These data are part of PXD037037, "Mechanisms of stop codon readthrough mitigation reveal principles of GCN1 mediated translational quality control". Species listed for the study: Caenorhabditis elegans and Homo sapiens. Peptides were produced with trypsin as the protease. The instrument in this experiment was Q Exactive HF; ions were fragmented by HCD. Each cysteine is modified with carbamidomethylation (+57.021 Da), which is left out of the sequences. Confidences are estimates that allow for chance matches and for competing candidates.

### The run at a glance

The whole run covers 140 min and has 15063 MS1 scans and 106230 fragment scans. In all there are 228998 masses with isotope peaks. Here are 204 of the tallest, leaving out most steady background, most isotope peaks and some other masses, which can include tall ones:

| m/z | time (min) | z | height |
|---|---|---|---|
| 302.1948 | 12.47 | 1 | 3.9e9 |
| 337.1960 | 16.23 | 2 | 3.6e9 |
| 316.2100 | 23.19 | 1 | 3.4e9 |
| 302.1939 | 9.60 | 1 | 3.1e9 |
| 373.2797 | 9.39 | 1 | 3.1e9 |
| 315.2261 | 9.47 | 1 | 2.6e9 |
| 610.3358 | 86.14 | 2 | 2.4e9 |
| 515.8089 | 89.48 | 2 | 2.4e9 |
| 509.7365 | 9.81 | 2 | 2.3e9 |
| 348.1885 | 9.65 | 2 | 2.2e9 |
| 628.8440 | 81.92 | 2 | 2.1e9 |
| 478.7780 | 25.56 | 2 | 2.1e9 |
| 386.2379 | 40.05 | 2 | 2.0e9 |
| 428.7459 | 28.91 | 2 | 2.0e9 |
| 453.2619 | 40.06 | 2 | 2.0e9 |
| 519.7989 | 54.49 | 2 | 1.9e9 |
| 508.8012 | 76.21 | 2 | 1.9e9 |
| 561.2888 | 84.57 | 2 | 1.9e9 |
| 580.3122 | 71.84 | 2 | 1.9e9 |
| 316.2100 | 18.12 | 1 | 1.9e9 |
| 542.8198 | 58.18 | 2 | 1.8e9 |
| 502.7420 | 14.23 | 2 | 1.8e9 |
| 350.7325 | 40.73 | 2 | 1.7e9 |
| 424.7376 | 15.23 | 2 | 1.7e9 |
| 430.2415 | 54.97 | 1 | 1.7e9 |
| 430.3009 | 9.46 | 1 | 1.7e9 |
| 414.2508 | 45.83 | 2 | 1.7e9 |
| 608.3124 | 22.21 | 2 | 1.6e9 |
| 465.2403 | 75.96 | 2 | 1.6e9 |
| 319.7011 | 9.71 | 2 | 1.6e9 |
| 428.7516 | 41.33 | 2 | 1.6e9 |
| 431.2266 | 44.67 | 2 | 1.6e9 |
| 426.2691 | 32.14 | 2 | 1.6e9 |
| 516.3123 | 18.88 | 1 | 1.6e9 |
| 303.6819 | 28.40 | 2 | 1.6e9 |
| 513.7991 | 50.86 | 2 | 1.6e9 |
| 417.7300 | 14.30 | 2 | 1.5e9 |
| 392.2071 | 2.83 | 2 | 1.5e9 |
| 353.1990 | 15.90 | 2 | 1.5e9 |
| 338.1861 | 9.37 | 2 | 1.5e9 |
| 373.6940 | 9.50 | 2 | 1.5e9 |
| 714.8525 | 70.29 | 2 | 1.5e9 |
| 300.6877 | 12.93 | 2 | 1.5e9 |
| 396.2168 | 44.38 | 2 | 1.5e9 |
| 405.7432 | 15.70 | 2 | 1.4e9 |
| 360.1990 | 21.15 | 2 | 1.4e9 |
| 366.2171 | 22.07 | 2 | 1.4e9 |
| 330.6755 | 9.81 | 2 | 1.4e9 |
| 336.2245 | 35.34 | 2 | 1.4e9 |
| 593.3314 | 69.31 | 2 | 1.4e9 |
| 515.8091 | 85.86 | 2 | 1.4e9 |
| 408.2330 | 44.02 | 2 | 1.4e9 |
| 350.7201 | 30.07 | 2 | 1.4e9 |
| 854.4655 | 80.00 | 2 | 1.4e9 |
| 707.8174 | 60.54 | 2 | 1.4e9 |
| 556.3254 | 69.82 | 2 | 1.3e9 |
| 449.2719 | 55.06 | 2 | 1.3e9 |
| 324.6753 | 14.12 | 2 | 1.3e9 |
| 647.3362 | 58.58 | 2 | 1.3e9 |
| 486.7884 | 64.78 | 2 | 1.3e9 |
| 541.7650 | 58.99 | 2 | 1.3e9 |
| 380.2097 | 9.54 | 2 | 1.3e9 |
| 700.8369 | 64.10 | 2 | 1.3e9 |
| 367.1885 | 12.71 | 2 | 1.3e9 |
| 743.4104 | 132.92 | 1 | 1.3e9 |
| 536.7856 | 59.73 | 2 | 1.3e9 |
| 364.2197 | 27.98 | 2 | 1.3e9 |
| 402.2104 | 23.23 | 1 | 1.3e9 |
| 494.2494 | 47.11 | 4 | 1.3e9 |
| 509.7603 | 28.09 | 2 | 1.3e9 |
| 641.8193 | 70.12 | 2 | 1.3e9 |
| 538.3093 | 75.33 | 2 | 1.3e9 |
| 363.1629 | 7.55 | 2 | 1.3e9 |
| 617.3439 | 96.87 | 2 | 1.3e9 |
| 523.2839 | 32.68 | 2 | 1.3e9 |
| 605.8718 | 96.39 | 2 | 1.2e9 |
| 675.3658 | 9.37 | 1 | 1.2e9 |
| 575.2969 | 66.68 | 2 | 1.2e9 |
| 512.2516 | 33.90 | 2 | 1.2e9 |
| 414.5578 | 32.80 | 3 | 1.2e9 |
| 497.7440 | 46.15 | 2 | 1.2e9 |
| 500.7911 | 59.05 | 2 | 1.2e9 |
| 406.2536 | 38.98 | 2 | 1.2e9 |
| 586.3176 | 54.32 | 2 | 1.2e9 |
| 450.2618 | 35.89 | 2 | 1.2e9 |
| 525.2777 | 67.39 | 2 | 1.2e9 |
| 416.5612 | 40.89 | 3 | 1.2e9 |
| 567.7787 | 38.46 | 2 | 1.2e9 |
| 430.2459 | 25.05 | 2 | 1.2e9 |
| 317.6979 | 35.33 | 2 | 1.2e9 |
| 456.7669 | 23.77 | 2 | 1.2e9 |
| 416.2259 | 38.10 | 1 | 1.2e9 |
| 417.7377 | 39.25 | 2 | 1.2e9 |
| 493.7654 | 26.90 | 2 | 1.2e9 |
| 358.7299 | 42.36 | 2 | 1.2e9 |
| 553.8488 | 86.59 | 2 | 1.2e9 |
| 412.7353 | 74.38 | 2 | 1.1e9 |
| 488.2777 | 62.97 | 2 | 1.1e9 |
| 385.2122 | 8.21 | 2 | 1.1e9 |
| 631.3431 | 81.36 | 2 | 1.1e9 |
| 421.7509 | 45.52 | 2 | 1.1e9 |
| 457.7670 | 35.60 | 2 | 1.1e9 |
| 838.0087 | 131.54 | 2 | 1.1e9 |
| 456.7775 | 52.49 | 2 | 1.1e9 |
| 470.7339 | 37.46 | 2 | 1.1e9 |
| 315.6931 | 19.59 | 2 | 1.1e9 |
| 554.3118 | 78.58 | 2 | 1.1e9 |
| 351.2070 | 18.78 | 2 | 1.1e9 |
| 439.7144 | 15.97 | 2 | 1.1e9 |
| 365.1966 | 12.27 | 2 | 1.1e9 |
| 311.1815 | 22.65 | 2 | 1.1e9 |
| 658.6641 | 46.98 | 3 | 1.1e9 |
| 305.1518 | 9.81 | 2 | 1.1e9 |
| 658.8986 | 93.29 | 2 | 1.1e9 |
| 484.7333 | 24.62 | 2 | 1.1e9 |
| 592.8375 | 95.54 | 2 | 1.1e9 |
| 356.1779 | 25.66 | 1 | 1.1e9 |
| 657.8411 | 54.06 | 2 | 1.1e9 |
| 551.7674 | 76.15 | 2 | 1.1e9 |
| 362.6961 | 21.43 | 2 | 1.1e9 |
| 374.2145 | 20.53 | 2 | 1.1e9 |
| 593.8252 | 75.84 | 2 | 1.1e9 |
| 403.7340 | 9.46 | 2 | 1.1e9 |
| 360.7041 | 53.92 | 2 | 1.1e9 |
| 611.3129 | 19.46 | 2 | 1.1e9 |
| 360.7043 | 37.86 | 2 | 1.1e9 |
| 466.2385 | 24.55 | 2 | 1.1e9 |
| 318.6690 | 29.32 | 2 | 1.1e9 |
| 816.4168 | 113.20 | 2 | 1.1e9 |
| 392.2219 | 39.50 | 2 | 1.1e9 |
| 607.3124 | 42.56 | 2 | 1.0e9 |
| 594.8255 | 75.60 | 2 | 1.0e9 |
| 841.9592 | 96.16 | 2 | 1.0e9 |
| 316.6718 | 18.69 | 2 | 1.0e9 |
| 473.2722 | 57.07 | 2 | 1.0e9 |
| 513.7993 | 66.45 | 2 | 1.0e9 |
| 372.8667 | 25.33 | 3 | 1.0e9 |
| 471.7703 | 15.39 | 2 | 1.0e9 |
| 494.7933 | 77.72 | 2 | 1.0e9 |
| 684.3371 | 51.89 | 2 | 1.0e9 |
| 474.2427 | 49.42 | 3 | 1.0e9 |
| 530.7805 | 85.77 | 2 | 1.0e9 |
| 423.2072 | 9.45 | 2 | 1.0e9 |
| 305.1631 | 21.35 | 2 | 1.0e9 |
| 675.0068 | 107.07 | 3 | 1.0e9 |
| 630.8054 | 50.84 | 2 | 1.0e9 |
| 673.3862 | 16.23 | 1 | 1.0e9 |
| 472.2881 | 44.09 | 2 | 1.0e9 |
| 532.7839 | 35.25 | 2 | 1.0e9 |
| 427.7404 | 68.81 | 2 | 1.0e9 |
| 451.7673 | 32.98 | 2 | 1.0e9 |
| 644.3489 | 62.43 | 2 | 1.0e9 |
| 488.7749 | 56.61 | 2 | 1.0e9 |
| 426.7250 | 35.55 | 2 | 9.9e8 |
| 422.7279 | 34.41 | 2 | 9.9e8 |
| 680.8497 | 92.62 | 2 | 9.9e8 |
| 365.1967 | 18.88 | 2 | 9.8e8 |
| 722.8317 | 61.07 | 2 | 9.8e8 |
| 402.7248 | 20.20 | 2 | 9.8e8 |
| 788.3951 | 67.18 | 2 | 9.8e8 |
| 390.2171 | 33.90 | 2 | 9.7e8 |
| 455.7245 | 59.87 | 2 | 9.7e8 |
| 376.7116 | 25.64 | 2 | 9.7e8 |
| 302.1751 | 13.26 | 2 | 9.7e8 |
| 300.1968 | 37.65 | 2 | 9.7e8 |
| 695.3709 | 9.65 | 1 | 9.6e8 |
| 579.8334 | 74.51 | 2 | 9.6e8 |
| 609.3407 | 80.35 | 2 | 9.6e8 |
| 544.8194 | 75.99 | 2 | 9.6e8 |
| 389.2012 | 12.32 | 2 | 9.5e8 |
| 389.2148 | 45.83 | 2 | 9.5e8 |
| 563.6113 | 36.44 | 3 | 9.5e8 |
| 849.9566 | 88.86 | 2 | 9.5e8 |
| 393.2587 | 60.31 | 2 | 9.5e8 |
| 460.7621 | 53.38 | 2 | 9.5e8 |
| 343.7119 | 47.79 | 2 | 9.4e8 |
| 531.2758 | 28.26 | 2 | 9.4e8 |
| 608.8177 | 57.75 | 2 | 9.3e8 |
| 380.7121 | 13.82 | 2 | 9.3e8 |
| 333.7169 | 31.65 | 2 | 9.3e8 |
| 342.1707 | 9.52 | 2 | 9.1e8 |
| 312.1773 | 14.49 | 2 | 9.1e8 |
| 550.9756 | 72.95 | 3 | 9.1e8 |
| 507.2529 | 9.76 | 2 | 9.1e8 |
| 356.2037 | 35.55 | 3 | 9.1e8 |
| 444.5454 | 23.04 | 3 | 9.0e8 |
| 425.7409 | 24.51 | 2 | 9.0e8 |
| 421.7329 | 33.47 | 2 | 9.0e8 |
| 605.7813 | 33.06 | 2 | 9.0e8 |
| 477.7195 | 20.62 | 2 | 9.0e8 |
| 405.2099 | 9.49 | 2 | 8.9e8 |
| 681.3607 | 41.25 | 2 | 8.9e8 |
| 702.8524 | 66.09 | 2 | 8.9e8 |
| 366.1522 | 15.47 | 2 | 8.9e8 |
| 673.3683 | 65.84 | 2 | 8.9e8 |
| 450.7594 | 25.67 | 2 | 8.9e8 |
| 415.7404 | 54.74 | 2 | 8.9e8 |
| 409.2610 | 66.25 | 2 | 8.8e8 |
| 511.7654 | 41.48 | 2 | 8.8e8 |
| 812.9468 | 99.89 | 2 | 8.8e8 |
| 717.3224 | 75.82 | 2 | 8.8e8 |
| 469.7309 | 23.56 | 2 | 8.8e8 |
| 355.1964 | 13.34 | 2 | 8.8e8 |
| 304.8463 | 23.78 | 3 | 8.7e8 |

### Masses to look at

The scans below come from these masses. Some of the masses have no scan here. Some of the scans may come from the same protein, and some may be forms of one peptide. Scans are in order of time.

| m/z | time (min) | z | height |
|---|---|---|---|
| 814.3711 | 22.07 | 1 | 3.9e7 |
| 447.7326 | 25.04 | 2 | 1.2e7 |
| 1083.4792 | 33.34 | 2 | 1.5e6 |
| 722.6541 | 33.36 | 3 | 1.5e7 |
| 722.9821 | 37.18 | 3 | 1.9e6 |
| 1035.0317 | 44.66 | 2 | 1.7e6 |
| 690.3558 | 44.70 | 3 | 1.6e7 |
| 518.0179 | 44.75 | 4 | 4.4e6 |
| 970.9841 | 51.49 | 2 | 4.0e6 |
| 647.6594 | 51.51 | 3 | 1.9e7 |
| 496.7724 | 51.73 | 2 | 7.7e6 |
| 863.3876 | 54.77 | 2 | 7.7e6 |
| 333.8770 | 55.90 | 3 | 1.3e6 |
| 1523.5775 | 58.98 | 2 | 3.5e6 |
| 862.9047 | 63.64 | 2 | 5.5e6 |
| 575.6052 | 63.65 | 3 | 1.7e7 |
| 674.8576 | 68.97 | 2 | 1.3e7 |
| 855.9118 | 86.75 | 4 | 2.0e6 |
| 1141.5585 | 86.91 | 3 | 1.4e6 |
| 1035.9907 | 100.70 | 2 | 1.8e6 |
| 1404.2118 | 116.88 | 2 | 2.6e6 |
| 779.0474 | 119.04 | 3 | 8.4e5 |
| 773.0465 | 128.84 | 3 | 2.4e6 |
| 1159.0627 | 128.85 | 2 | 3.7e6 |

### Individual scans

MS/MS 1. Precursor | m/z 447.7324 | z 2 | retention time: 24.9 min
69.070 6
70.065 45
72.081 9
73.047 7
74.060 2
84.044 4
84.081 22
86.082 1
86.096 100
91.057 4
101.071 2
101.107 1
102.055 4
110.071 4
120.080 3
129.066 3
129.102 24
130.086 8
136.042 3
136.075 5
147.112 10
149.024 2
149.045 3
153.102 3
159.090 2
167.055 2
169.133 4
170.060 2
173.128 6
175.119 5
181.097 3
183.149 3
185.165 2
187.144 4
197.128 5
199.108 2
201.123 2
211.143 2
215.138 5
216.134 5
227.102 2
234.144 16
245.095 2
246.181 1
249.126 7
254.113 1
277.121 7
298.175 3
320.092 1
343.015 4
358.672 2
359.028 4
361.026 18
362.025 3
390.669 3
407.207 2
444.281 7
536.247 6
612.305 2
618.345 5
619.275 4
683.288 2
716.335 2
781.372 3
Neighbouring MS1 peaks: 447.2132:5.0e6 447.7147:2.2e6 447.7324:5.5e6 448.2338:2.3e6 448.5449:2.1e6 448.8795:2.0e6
Identified fragments: 147.112 y1, 234.144 y2, 444.281 y4, 618.345 y6, 781.372 y7, 277.121 b2, 129.102 y1-H2O, 130.086 y1-NH3, 216.134 y2-H2O, 249.126 a2, 173.128 internal LS-CO, 183.149 internal PL-CO, 201.123 internal LS, 211.143 internal PL, 298.175 internal SPL, 70.065 immonium P, 84.081 immonium K-NH3, 86.096 immonium L/I, 101.107 immonium K
Likeliest peptide: IM[+31.9898]SSPLSK
Match probability: 0.90
Alternatives: none close
Source protein: Ribosomal protein uL24-like (RPL26L1, Q9UNX3, Homo sapiens) (or a close relative)

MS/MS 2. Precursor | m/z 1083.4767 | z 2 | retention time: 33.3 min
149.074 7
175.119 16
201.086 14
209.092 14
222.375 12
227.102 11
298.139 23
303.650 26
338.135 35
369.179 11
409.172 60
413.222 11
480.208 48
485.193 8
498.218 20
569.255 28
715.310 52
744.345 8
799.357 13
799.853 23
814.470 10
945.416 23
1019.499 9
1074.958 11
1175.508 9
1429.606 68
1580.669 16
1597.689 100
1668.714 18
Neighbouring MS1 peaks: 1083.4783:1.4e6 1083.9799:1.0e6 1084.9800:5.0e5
Identified fragments: 175.119 y1, 413.222 y3, 945.416 y8, 1429.606 y14, 715.310 y14++, 1597.689 y16, 799.357 y16++, 1668.714 y17, 227.102 b2, 498.218 b5, 569.255 b6, 1580.669 y16-NH3, 209.092 b2-H2O, 338.135 b3-H2O, 409.172 b4-H2O, 480.208 b5-H2O, 1074.958 parent-NH3++, 201.086 internal EA, 298.139 internal PEA, 799.853 y16++ iso1
Likeliest peptide: EPEAAAPAPGTGGDSVCGETHR
Match probability: 0.90
Alternatives: none close
Source protein: Golgin subfamily A member 2 (GOLGA2, Q08379, Homo sapiens)

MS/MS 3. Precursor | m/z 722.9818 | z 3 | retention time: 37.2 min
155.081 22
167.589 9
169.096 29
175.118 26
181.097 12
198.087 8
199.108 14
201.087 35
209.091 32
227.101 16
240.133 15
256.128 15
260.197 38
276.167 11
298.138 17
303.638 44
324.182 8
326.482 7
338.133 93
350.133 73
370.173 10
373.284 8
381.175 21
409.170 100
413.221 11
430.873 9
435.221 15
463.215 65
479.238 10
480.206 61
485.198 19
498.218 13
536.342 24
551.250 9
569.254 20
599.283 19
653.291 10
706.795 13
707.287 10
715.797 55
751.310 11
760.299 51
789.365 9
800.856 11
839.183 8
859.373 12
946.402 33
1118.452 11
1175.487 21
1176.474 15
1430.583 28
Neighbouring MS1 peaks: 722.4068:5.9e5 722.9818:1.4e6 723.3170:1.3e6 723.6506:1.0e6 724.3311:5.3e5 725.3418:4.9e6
Identified fragments: -
Likeliest peptide: no reliable match

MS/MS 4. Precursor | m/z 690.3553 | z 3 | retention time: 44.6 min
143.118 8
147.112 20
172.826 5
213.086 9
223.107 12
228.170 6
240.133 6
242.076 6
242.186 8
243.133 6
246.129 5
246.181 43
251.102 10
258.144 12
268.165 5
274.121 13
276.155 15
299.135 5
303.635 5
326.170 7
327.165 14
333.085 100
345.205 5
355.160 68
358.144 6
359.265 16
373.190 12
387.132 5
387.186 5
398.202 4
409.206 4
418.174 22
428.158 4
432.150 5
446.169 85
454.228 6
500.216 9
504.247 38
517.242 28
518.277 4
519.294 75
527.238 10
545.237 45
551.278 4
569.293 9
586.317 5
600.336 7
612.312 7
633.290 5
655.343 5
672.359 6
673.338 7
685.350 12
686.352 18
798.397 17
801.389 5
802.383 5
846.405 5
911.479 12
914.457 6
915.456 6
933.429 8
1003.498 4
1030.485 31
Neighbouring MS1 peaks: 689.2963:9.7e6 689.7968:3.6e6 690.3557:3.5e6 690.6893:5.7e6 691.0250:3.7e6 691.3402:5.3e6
Identified fragments: 147.112 y1, 276.155 y2, 504.247 y4, 633.290 y5, 846.405 y7, 933.429 y8, 1030.485 y9, 242.186 b2, 586.317 b5, 798.397 b7, 911.479 b8, 258.144 y2-H2O, 569.293 b5-NH3, 299.135 internal PSN, 326.170 internal PDI, 358.144 internal EPM, 398.202 internal PSNV
Likeliest peptide: KLETNPDIKPSNVEPMEK
Match probability: 0.99
Alternatives: none close
Source protein: Guanine nucleotide-binding protein-like 3 (GNL3, Q9BVP2, Homo sapiens)

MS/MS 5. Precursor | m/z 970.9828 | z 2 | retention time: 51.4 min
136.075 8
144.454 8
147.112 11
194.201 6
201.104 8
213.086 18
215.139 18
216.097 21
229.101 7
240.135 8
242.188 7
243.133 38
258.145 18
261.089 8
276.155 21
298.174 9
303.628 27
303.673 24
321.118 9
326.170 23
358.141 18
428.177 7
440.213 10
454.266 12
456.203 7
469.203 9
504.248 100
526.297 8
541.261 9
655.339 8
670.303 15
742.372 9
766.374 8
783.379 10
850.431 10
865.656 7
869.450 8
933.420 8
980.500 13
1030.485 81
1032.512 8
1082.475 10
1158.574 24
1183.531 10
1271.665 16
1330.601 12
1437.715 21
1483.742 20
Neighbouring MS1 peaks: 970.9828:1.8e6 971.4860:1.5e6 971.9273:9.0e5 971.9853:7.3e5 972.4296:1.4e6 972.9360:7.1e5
Against scan 4, the neutral mass is about 128.09 Da lighter. Recurring here: scan 4's y1, y2, y4, y8 and y9. Shifted by that mass: that scan's b7 to 670.303 (b6 here), b8 to 783.379 (b7 here).
Identified fragments: 147.112 y1, 276.155 y2, 504.248 y4, 933.420 y8, 1030.485 y9, 1158.574 y10, 1271.665 y11, 1483.742 y13, 742.372 y13++, 243.133 b2, 670.303 b6, 783.379 b7, 1437.715 b13, 258.145 y2-H2O, 326.170 b3-H2O, 440.213 b4-H2O, 215.139 a2, 201.104 internal PM-CO, 213.086 internal PD, 216.097 internal TN, 229.101 internal PM, 242.188 internal IK, 261.089 internal ME, 358.141 internal EPM, 428.177 internal TNPD, 454.266 internal PDIK
Likeliest peptide: LETNPDIKPSNVEPMEK
Match probability: 0.99
Alternatives: none close
Source protein: Guanine nucleotide-binding protein-like 3 (GNL3, Q9BVP2, Homo sapiens)

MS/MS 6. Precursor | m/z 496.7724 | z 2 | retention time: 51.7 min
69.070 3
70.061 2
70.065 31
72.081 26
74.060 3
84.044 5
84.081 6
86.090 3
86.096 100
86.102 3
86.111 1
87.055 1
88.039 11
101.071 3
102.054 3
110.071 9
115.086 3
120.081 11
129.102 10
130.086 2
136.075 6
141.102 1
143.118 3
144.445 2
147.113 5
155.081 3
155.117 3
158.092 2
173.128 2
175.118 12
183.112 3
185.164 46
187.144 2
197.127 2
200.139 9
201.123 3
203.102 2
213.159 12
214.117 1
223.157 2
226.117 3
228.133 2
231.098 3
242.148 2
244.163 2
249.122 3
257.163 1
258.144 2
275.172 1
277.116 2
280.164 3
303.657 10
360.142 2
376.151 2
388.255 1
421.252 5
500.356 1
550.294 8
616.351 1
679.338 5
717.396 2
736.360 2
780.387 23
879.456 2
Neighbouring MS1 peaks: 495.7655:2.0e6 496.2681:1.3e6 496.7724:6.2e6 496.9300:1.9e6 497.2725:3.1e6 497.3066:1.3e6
Identified fragments: 175.118 y1, 421.252 y3, 550.294 y4, 679.338 y5, 780.387 y6, 879.456 y7, 213.159 b2, 158.092 y1-NH3, 257.163 y2-NH3, 185.164 a2, 173.128 internal VT-CO, 183.112 internal VT-H2O, 201.123 internal VT, 203.102 internal TE-CO, 231.098 internal TE, 249.122 internal EF-CO, 277.116 internal EF, 360.142 internal TEE, 72.081 immonium V, 74.060 immonium T, 84.044 immonium E-H2O, 86.096 immonium L/I, 102.054 immonium E, 120.081 immonium F
Likeliest peptide: IVTEEFVR
Match probability: 0.99
Alternatives: none close
Source protein: Melanoma-associated antigen H1 (MAGEH1, Q9H213, Homo sapiens)

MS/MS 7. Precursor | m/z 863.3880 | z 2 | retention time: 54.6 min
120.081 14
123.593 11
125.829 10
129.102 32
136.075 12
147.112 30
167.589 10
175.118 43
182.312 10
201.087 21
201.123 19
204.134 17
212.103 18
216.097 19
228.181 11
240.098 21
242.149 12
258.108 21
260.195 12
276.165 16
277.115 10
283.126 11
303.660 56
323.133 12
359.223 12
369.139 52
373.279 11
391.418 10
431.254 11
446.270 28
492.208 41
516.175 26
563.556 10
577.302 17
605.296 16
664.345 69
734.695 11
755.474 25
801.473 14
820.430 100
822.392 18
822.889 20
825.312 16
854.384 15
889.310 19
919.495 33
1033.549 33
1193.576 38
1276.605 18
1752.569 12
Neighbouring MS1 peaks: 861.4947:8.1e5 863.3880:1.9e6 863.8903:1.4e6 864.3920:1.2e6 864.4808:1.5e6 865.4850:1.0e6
Identified fragments: 175.118 y1, 276.165 y2, 446.270 y4, 577.302 y5, 664.345 y6, 820.430 y8, 919.495 y9, 1033.549 y10, 1193.576 y11, 258.108 b2, 1276.605 y12-CH4SO, 240.098 b2-H2O, 369.139 b3-NH3, 516.175 b4-NH3, 889.310 b7-NH3, 854.384 parent-H2O++
Likeliest peptide: QEQM[+15.9949]CNVGVSMGLTR
Match probability: 0.99
Alternatives: none close
Source protein: Guanine nucleotide-binding protein-like 3 (GNL3, Q9BVP2, Homo sapiens)

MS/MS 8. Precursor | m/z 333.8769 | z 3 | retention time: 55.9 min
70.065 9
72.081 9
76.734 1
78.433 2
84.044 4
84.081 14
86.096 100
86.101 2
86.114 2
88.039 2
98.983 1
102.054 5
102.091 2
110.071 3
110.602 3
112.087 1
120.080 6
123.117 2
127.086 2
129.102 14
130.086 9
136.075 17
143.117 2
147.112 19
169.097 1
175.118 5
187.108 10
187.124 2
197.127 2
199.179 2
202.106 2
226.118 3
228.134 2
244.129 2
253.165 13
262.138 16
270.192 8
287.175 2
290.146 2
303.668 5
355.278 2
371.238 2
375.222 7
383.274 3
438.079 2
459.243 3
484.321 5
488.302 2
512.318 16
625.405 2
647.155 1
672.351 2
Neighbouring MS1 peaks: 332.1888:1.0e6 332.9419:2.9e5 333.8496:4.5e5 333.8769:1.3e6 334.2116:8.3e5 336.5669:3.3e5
Identified fragments: 147.112 y1, 262.138 y2, 375.222 y3, 488.302 y4, 270.192 b2, 383.274 b3, 512.318 b4, 625.405 b5, 129.102 y1-H2O, 130.086 y1-NH3, 244.129 y2-H2O, 253.165 b2-NH3, 127.086 b2-NH3++, 355.278 a3, 484.321 a4, 84.044 immonium E-H2O, 84.081 immonium K-NH3, 86.096 immonium L/I, 88.039 immonium D, 102.054 immonium E, 112.087 immonium R-NH3
Likeliest peptide: LRLEIIDK
Match probability: 0.99
Alternatives: none close
Source protein: Mitochondrial disaggregase (CLPB, Q9H078, Homo sapiens)

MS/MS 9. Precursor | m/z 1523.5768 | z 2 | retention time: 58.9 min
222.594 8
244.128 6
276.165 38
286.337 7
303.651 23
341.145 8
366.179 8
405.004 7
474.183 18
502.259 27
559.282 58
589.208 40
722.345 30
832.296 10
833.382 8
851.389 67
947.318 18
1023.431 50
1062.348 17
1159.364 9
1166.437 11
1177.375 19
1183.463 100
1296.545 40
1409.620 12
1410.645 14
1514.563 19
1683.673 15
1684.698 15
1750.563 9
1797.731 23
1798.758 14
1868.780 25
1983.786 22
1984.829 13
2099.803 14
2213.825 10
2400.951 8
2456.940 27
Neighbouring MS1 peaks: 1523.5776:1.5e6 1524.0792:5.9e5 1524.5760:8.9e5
Identified fragments: 276.165 y2, 502.259 y4, 559.282 y5, 722.345 y6, 851.389 y7, 1023.431 y9, 1183.463 y10, 1296.545 y11, 1409.620 y12, 1797.731 y15, 1868.780 y16, 1983.786 y17, 2456.940 y22, 244.128 b2, 474.183 b4, 589.208 b5, 832.296 b8, 947.318 b9, 1062.348 b10, 1177.375 b11, 833.382 y7-H2O, 1166.437 y10-NH3, 341.145 b3-H2O, 1159.364 b11-H2O, 1514.563 parent-NH3++
Likeliest peptide: DKDDDGGEDDDANCNLICGDEYGPETR isolated at M+1
Match probability: 0.85
Alternatives: none of these (0.15)
Source protein: ATP-dependent RNA helicase A (DHX9, Q08211, Homo sapiens)

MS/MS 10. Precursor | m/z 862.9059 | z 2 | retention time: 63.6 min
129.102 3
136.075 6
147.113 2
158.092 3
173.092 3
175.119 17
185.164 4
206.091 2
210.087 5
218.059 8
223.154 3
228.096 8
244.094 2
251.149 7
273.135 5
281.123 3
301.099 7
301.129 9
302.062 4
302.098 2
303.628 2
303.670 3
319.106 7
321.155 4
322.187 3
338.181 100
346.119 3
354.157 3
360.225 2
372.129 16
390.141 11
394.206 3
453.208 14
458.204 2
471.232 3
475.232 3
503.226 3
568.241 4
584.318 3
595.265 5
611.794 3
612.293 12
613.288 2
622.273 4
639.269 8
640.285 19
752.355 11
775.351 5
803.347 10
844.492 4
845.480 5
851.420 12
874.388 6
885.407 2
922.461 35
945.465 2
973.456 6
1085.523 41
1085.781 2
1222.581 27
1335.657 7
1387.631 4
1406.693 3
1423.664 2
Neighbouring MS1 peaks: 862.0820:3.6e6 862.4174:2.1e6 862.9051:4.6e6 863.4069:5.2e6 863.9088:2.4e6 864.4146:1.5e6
Identified fragments: 175.119 y1, 338.181 y2, 453.208 y3, 639.269 y5, 752.355 y6, 851.420 y7, 922.461 y8, 1085.523 y9, 1222.581 y10, 611.794 y10++, 1335.657 y11, 1406.693 y12, 218.059 b2, 319.106 b3, 390.141 b4, 503.226 b5, 640.285 b6, 803.347 b7, 874.388 b8, 973.456 b9, 1387.631 b13, 158.092 y1-NH3, 321.155 y2-NH3, 301.099 b3-H2O, 372.129 b4-H2O, 622.273 b6-H2O, 475.232 a5, 612.293 a6, 775.351 a7, 173.092 internal TA, 223.154 internal LH-CO, 251.149 internal LH, 273.135 internal HY-CO, 301.129 internal HY, 302.098 internal ADD, 322.187 internal ALH, 471.232 internal HYAV, 136.075 immonium Y
Likeliest peptide: GCTALHYAVLADDYR
Match probability: 0.99
Alternatives: none close
Source protein: Mitochondrial disaggregase (CLPB, Q9H078, Homo sapiens)

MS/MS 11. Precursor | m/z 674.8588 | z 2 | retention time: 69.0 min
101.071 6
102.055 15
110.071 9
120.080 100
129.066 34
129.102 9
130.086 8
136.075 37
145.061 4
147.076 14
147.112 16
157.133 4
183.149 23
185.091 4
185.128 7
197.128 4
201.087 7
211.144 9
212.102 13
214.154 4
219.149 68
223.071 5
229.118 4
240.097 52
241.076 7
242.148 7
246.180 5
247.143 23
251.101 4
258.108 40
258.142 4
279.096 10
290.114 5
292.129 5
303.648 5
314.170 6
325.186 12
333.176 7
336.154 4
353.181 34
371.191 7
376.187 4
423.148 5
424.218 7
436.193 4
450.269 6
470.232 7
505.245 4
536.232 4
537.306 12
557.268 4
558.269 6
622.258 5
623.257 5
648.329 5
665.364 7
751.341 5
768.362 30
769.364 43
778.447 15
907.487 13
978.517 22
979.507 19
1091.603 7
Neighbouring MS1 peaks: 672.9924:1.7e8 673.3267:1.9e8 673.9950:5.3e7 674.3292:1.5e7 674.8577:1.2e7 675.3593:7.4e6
Identified fragments: 147.112 y1, 246.180 y2, 450.269 y4, 537.306 y5, 665.364 y6, 778.447 y7, 907.487 y8, 978.517 y9, 1091.603 y10, 258.108 b2, 371.191 b3, 129.102 y1-H2O, 130.086 y1-NH3, 648.329 y6-NH3, 240.097 b2-H2O, 353.181 b3-H2O, 424.218 b4-H2O, 102.055 a1, 145.061 internal SG, 157.133 internal LA-CO, 185.128 internal LA, 201.087 internal AE, 214.154 internal QL-CO, 219.149 internal FV-CO, 242.148 internal QL, 247.143 internal FV, 292.129 internal SGF, 314.170 internal LAE, 101.071 immonium Q, 120.080 immonium F
Likeliest peptide: EQLAELQSGFVK
Match probability: 0.99
Alternatives: none close
Source protein: Golgin subfamily A member 2 (GOLGA2, Q08379, Homo sapiens)

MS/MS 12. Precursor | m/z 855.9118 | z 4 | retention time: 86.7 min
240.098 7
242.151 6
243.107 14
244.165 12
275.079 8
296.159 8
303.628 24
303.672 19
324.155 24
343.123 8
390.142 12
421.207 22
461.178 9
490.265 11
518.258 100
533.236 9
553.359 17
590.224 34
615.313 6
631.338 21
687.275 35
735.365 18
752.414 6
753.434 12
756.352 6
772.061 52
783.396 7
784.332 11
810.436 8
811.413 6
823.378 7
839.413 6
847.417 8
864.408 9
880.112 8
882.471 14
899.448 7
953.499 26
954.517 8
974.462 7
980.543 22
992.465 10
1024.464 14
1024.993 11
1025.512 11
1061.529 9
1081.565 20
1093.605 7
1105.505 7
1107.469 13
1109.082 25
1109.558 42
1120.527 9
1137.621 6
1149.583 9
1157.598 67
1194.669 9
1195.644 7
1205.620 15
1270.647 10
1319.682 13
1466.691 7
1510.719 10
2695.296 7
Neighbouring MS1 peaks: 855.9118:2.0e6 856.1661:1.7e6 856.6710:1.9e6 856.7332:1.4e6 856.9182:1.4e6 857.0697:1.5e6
Identified fragments: 553.359 y4, 753.434 y6, 882.471 y7, 953.499 y8, 1081.565 y9, 1194.669 y10, 1109.082 y20++, 1157.598 y21++, 772.061 y21+++, 1270.647 y23++, 847.417 y23+++, 243.107 b2, 390.142 b3, 461.178 b4, 590.224 b5, 687.275 b6, 784.332 b7, 1107.469 b10, 324.155 internal EPP, 421.207 internal EPPP, 518.258 internal PPPPE, 615.313 internal PPPPEP
Likeliest peptide: NQM[+15.9949]AEPPPPEPPAGPSEVEQQLQAEAEHLRK
Match probability: 0.99
Alternatives: none close
Source protein: Golgin subfamily A member 2 (GOLGA2, Q08379, Homo sapiens)

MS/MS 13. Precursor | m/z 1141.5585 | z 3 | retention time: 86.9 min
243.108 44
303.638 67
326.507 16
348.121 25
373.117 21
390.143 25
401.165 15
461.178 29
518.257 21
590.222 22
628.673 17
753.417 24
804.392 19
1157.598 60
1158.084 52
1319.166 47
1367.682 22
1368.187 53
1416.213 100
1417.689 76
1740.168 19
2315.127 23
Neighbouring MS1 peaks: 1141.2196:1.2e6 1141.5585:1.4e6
Identified fragments: 1157.598 y21++, 1319.166 y24++, 1367.682 y25++, 1416.213 y26++, 243.108 b2, 390.143 b3, 461.178 b4, 590.222 b5, 373.117 b3-NH3, 348.121 internal M[+15.9949]AE, 401.165 internal AEAE, 518.257 internal PPPPE, 1368.187 y25++ iso1
Likeliest peptide: NQM[+15.9949]AEPPPPEPPAGPSEVEQQLQAEAEHLRK isolated at M+2
Match probability: 0.60
Alternatives: none of these (0.40)
Source protein: Golgin subfamily A member 2 (GOLGA2, Q08379, Homo sapiens), if the peptide is right

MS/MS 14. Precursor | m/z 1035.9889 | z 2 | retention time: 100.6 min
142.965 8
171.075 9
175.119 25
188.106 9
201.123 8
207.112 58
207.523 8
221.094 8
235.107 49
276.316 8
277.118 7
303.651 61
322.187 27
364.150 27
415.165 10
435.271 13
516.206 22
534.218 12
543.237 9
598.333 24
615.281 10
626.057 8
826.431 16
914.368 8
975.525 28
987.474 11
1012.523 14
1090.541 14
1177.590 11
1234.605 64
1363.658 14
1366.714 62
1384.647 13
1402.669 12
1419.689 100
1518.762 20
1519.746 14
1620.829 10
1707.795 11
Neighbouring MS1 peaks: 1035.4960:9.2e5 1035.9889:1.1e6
Identified fragments: 175.119 y1, 322.187 y2, 435.271 y3, 598.333 y4, 975.525 y7, 1090.541 y8, 1177.590 y9, 1234.605 y10, 1419.689 y12, 1518.762 y13, 235.107 b2, 364.150 b3, 1402.669 y12-NH3, 534.218 b5-H2O, 207.112 a2, 201.123 internal TV, 277.118 internal FE
Likeliest peptide: SFESTVGQGSDTYIYIFR isolated at M+1
Match probability: 0.90
Alternatives: none close
Source protein: Cation-dependent mannose-6-phosphate receptor (M6PR, P20645, Homo sapiens)

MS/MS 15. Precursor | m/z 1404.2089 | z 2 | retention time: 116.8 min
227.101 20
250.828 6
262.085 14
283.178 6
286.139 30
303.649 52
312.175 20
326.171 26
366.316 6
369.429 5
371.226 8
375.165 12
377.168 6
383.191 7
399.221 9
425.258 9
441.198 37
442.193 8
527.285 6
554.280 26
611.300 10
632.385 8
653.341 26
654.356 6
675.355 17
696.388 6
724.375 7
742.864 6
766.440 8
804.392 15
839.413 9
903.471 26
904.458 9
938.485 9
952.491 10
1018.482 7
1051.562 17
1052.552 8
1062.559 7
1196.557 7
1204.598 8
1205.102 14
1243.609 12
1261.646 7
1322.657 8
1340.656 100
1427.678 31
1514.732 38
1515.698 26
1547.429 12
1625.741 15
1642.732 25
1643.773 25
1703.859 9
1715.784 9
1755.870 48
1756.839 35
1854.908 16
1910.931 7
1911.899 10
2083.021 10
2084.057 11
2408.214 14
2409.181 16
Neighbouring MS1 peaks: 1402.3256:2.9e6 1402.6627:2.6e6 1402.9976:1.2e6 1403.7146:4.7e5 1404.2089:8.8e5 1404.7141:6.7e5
Identified fragments: 312.175 y2, 425.258 y3, 675.355 y5, 804.392 y6, 903.471 y7, 1018.482 y8, 1243.609 y10, 1340.656 y11, 1427.678 y12, 1514.732 y13, 1643.773 y14, 1756.839 y15, 2084.057 y18, 2409.181 y21, 1205.102 y21++, 1261.646 y22++, 286.139 b3, 399.221 b4, 724.375 b7, 839.413 b8, 952.491 b9, 1051.562 b10, 1322.657 y11-H2O, 1625.741 y14-H2O, 371.226 a4, 696.388 a7, 227.101 internal PE, 326.171 internal DIP, 441.198 internal PEVD, 554.280 internal PEVDL
Likeliest peptide: GLDIPEVDLVIQ[+0.9840]SSPPQDVESYIHR
Match probability: 0.65
Alternatives: GLDIPEVDLVIQSSPPQDVESYIHR isolated at M+1 (0.35)
Deamidation and a 13C precursor both add about 1 Da.
Source protein: ATP-dependent RNA helicase DDX50 (DDX50, Q9BQ39, Homo sapiens)

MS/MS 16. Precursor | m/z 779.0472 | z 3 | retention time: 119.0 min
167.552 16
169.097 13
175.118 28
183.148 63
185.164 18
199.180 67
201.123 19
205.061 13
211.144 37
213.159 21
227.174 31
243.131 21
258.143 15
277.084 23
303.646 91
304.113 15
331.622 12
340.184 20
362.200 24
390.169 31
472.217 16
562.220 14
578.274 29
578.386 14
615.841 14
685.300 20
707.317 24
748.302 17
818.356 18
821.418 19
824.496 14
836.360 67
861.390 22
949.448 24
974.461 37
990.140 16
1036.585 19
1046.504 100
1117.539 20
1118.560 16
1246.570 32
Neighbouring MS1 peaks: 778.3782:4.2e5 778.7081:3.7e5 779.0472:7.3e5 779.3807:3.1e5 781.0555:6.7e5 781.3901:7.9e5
Identified fragments: 362.200 y3, 578.274 y5, 707.317 y6, 836.360 y7, 949.448 y8, 1046.504 y9, 1117.539 y10, 1246.570 y11, 227.174 b2, 974.461 b8, 258.143 y2-NH3, 818.356 y7-H2O, 199.180 a2, 169.097 internal AP, 183.148 internal PL-CO, 211.144 internal PL, 243.131 internal EL, 277.084 internal M[+15.9949]E, 304.113 internal SES, 340.184 internal PLE, 390.169 internal IM[+15.9949]E, 472.217 internal LWGD, 685.300 internal PLEESE
Likeliest peptide: LLWGDIM[+15.9949]ELEAPLEESESQK isolated at M+2
Match probability: 0.85
Alternatives: LLW[+15.9949]GDIMELEAPLEESESQK isolated at M+2 (0.15)
The peaks do not settle the modification site.
Source protein: ATP-dependent RNA helicase DDX50 (DDX50, Q9BQ39, Homo sapiens)

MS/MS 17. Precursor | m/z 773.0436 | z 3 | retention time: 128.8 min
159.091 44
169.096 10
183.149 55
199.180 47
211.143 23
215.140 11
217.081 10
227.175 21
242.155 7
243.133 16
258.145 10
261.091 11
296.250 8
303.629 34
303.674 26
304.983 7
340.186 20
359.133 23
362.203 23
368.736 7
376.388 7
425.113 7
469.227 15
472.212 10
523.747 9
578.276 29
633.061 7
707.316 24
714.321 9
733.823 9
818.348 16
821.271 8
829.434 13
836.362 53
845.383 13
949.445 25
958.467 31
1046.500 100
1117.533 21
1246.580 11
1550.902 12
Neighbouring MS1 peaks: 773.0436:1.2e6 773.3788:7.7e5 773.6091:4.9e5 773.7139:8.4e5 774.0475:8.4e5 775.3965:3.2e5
Identified fragments: 362.203 y3, 578.276 y5, 707.316 y6, 836.362 y7, 949.445 y8, 1046.500 y9, 523.747 y9++, 1117.533 y10, 1246.580 y11, 227.175 b2, 958.467 b8, 258.145 y2-NH3, 818.348 y7-H2O, 199.180 a2, 169.096 internal AP, 183.149 internal PL-CO, 211.143 internal PL, 215.140 internal EL-CO, 217.081 internal ES, 243.133 internal EL, 261.091 internal ME, 340.186 internal PLE, 359.133 internal WGD, 469.227 internal PLEE, 159.091 immonium W
Likeliest peptide: LLWGDIMELEAPLEESESQK
Match probability: 0.99
Alternatives: none close
Source protein: ATP-dependent RNA helicase DDX50 (DDX50, Q9BQ39, Homo sapiens)

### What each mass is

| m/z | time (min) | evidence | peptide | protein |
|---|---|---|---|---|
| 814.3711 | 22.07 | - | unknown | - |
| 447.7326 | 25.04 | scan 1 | IM[+31.9898]SSPLSK | RPL26L1 (or a close relative) |
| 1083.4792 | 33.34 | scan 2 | EPEAAAPAPGTGGDSVCGETHR | GOLGA2 |
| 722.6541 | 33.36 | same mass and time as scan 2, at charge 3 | EPEAAAPAPGTGGDSVCGETHR | GOLGA2 |
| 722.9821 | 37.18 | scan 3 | unknown | - |
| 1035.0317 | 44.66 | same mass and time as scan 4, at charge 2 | KLETNPDIKPSNVEPMEK | GNL3 |
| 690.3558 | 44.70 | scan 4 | KLETNPDIKPSNVEPMEK | GNL3 |
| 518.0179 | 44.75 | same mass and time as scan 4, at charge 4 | KLETNPDIKPSNVEPMEK | GNL3 |
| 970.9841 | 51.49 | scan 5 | LETNPDIKPSNVEPMEK | GNL3 |
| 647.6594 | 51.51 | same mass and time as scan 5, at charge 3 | LETNPDIKPSNVEPMEK | GNL3 |
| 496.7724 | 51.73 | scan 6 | IVTEEFVR | MAGEH1 |
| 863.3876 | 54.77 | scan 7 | QEQM[+15.9949]CNVGVSMGLTR | GNL3 |
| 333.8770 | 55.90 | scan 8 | LRLEIIDK | CLPB |
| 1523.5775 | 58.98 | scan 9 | DKDDDGGEDDDANCNLICGDEYGPETR isolated at M+1 | DHX9 |
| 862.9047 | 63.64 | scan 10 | GCTALHYAVLADDYR | CLPB |
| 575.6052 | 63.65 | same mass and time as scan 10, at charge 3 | GCTALHYAVLADDYR | CLPB |
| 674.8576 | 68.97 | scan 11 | EQLAELQSGFVK | GOLGA2 |
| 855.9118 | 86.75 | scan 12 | NQM[+15.9949]AEPPPPEPPAGPSEVEQQLQAEAEHLRK | GOLGA2 |
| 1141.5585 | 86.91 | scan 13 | NQM[+15.9949]AEPPPPEPPAGPSEVEQQLQAEAEHLRK isolated at M+2 (uncertain) | GOLGA2, if the peptide is right |
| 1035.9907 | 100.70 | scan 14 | SFESTVGQGSDTYIYIFR isolated at M+1 | M6PR |
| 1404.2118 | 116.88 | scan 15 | GLDIPEVDLVIQ[+0.9840]SSPPQDVESYIHR (uncertain) | DDX50 |
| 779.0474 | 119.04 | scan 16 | LLWGDIM[+15.9949]ELEAPLEESESQK isolated at M+2 (site uncertain) | DDX50 |
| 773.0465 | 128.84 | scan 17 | LLWGDIMELEAPLEESESQK | DDX50 |
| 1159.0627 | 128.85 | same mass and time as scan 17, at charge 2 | LLWGDIMELEAPLEESESQK | DDX50 |

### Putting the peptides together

- Scans 2, 11 and 12: 3 peptides of Golgin subfamily A member 2 (GOLGA2, Q08379, Homo sapiens). These scans cover residues 444-474, 547-558 and 778-799 of its 1002 residues. Scan 13 may belong here too.
- Scans 4, 5 and 7: 3 peptides of Guanine nucleotide-binding protein-like 3 (GNL3, Q9BVP2, Homo sapiens). These scans cover residues 91-108 and 276-290 of its 549 residues.
- Scans 8 and 10: 2 peptides of Mitochondrial disaggregase (CLPB, Q9H078, Homo sapiens). These scans cover residues 266-280 and 678-685 of its 707 residues.
- Scans 15, 16 and 17: 2 peptides of ATP-dependent RNA helicase DDX50 (DDX50, Q9BQ39, Homo sapiens). These scans cover residues 5-24 and 451-475 of its 737 residues.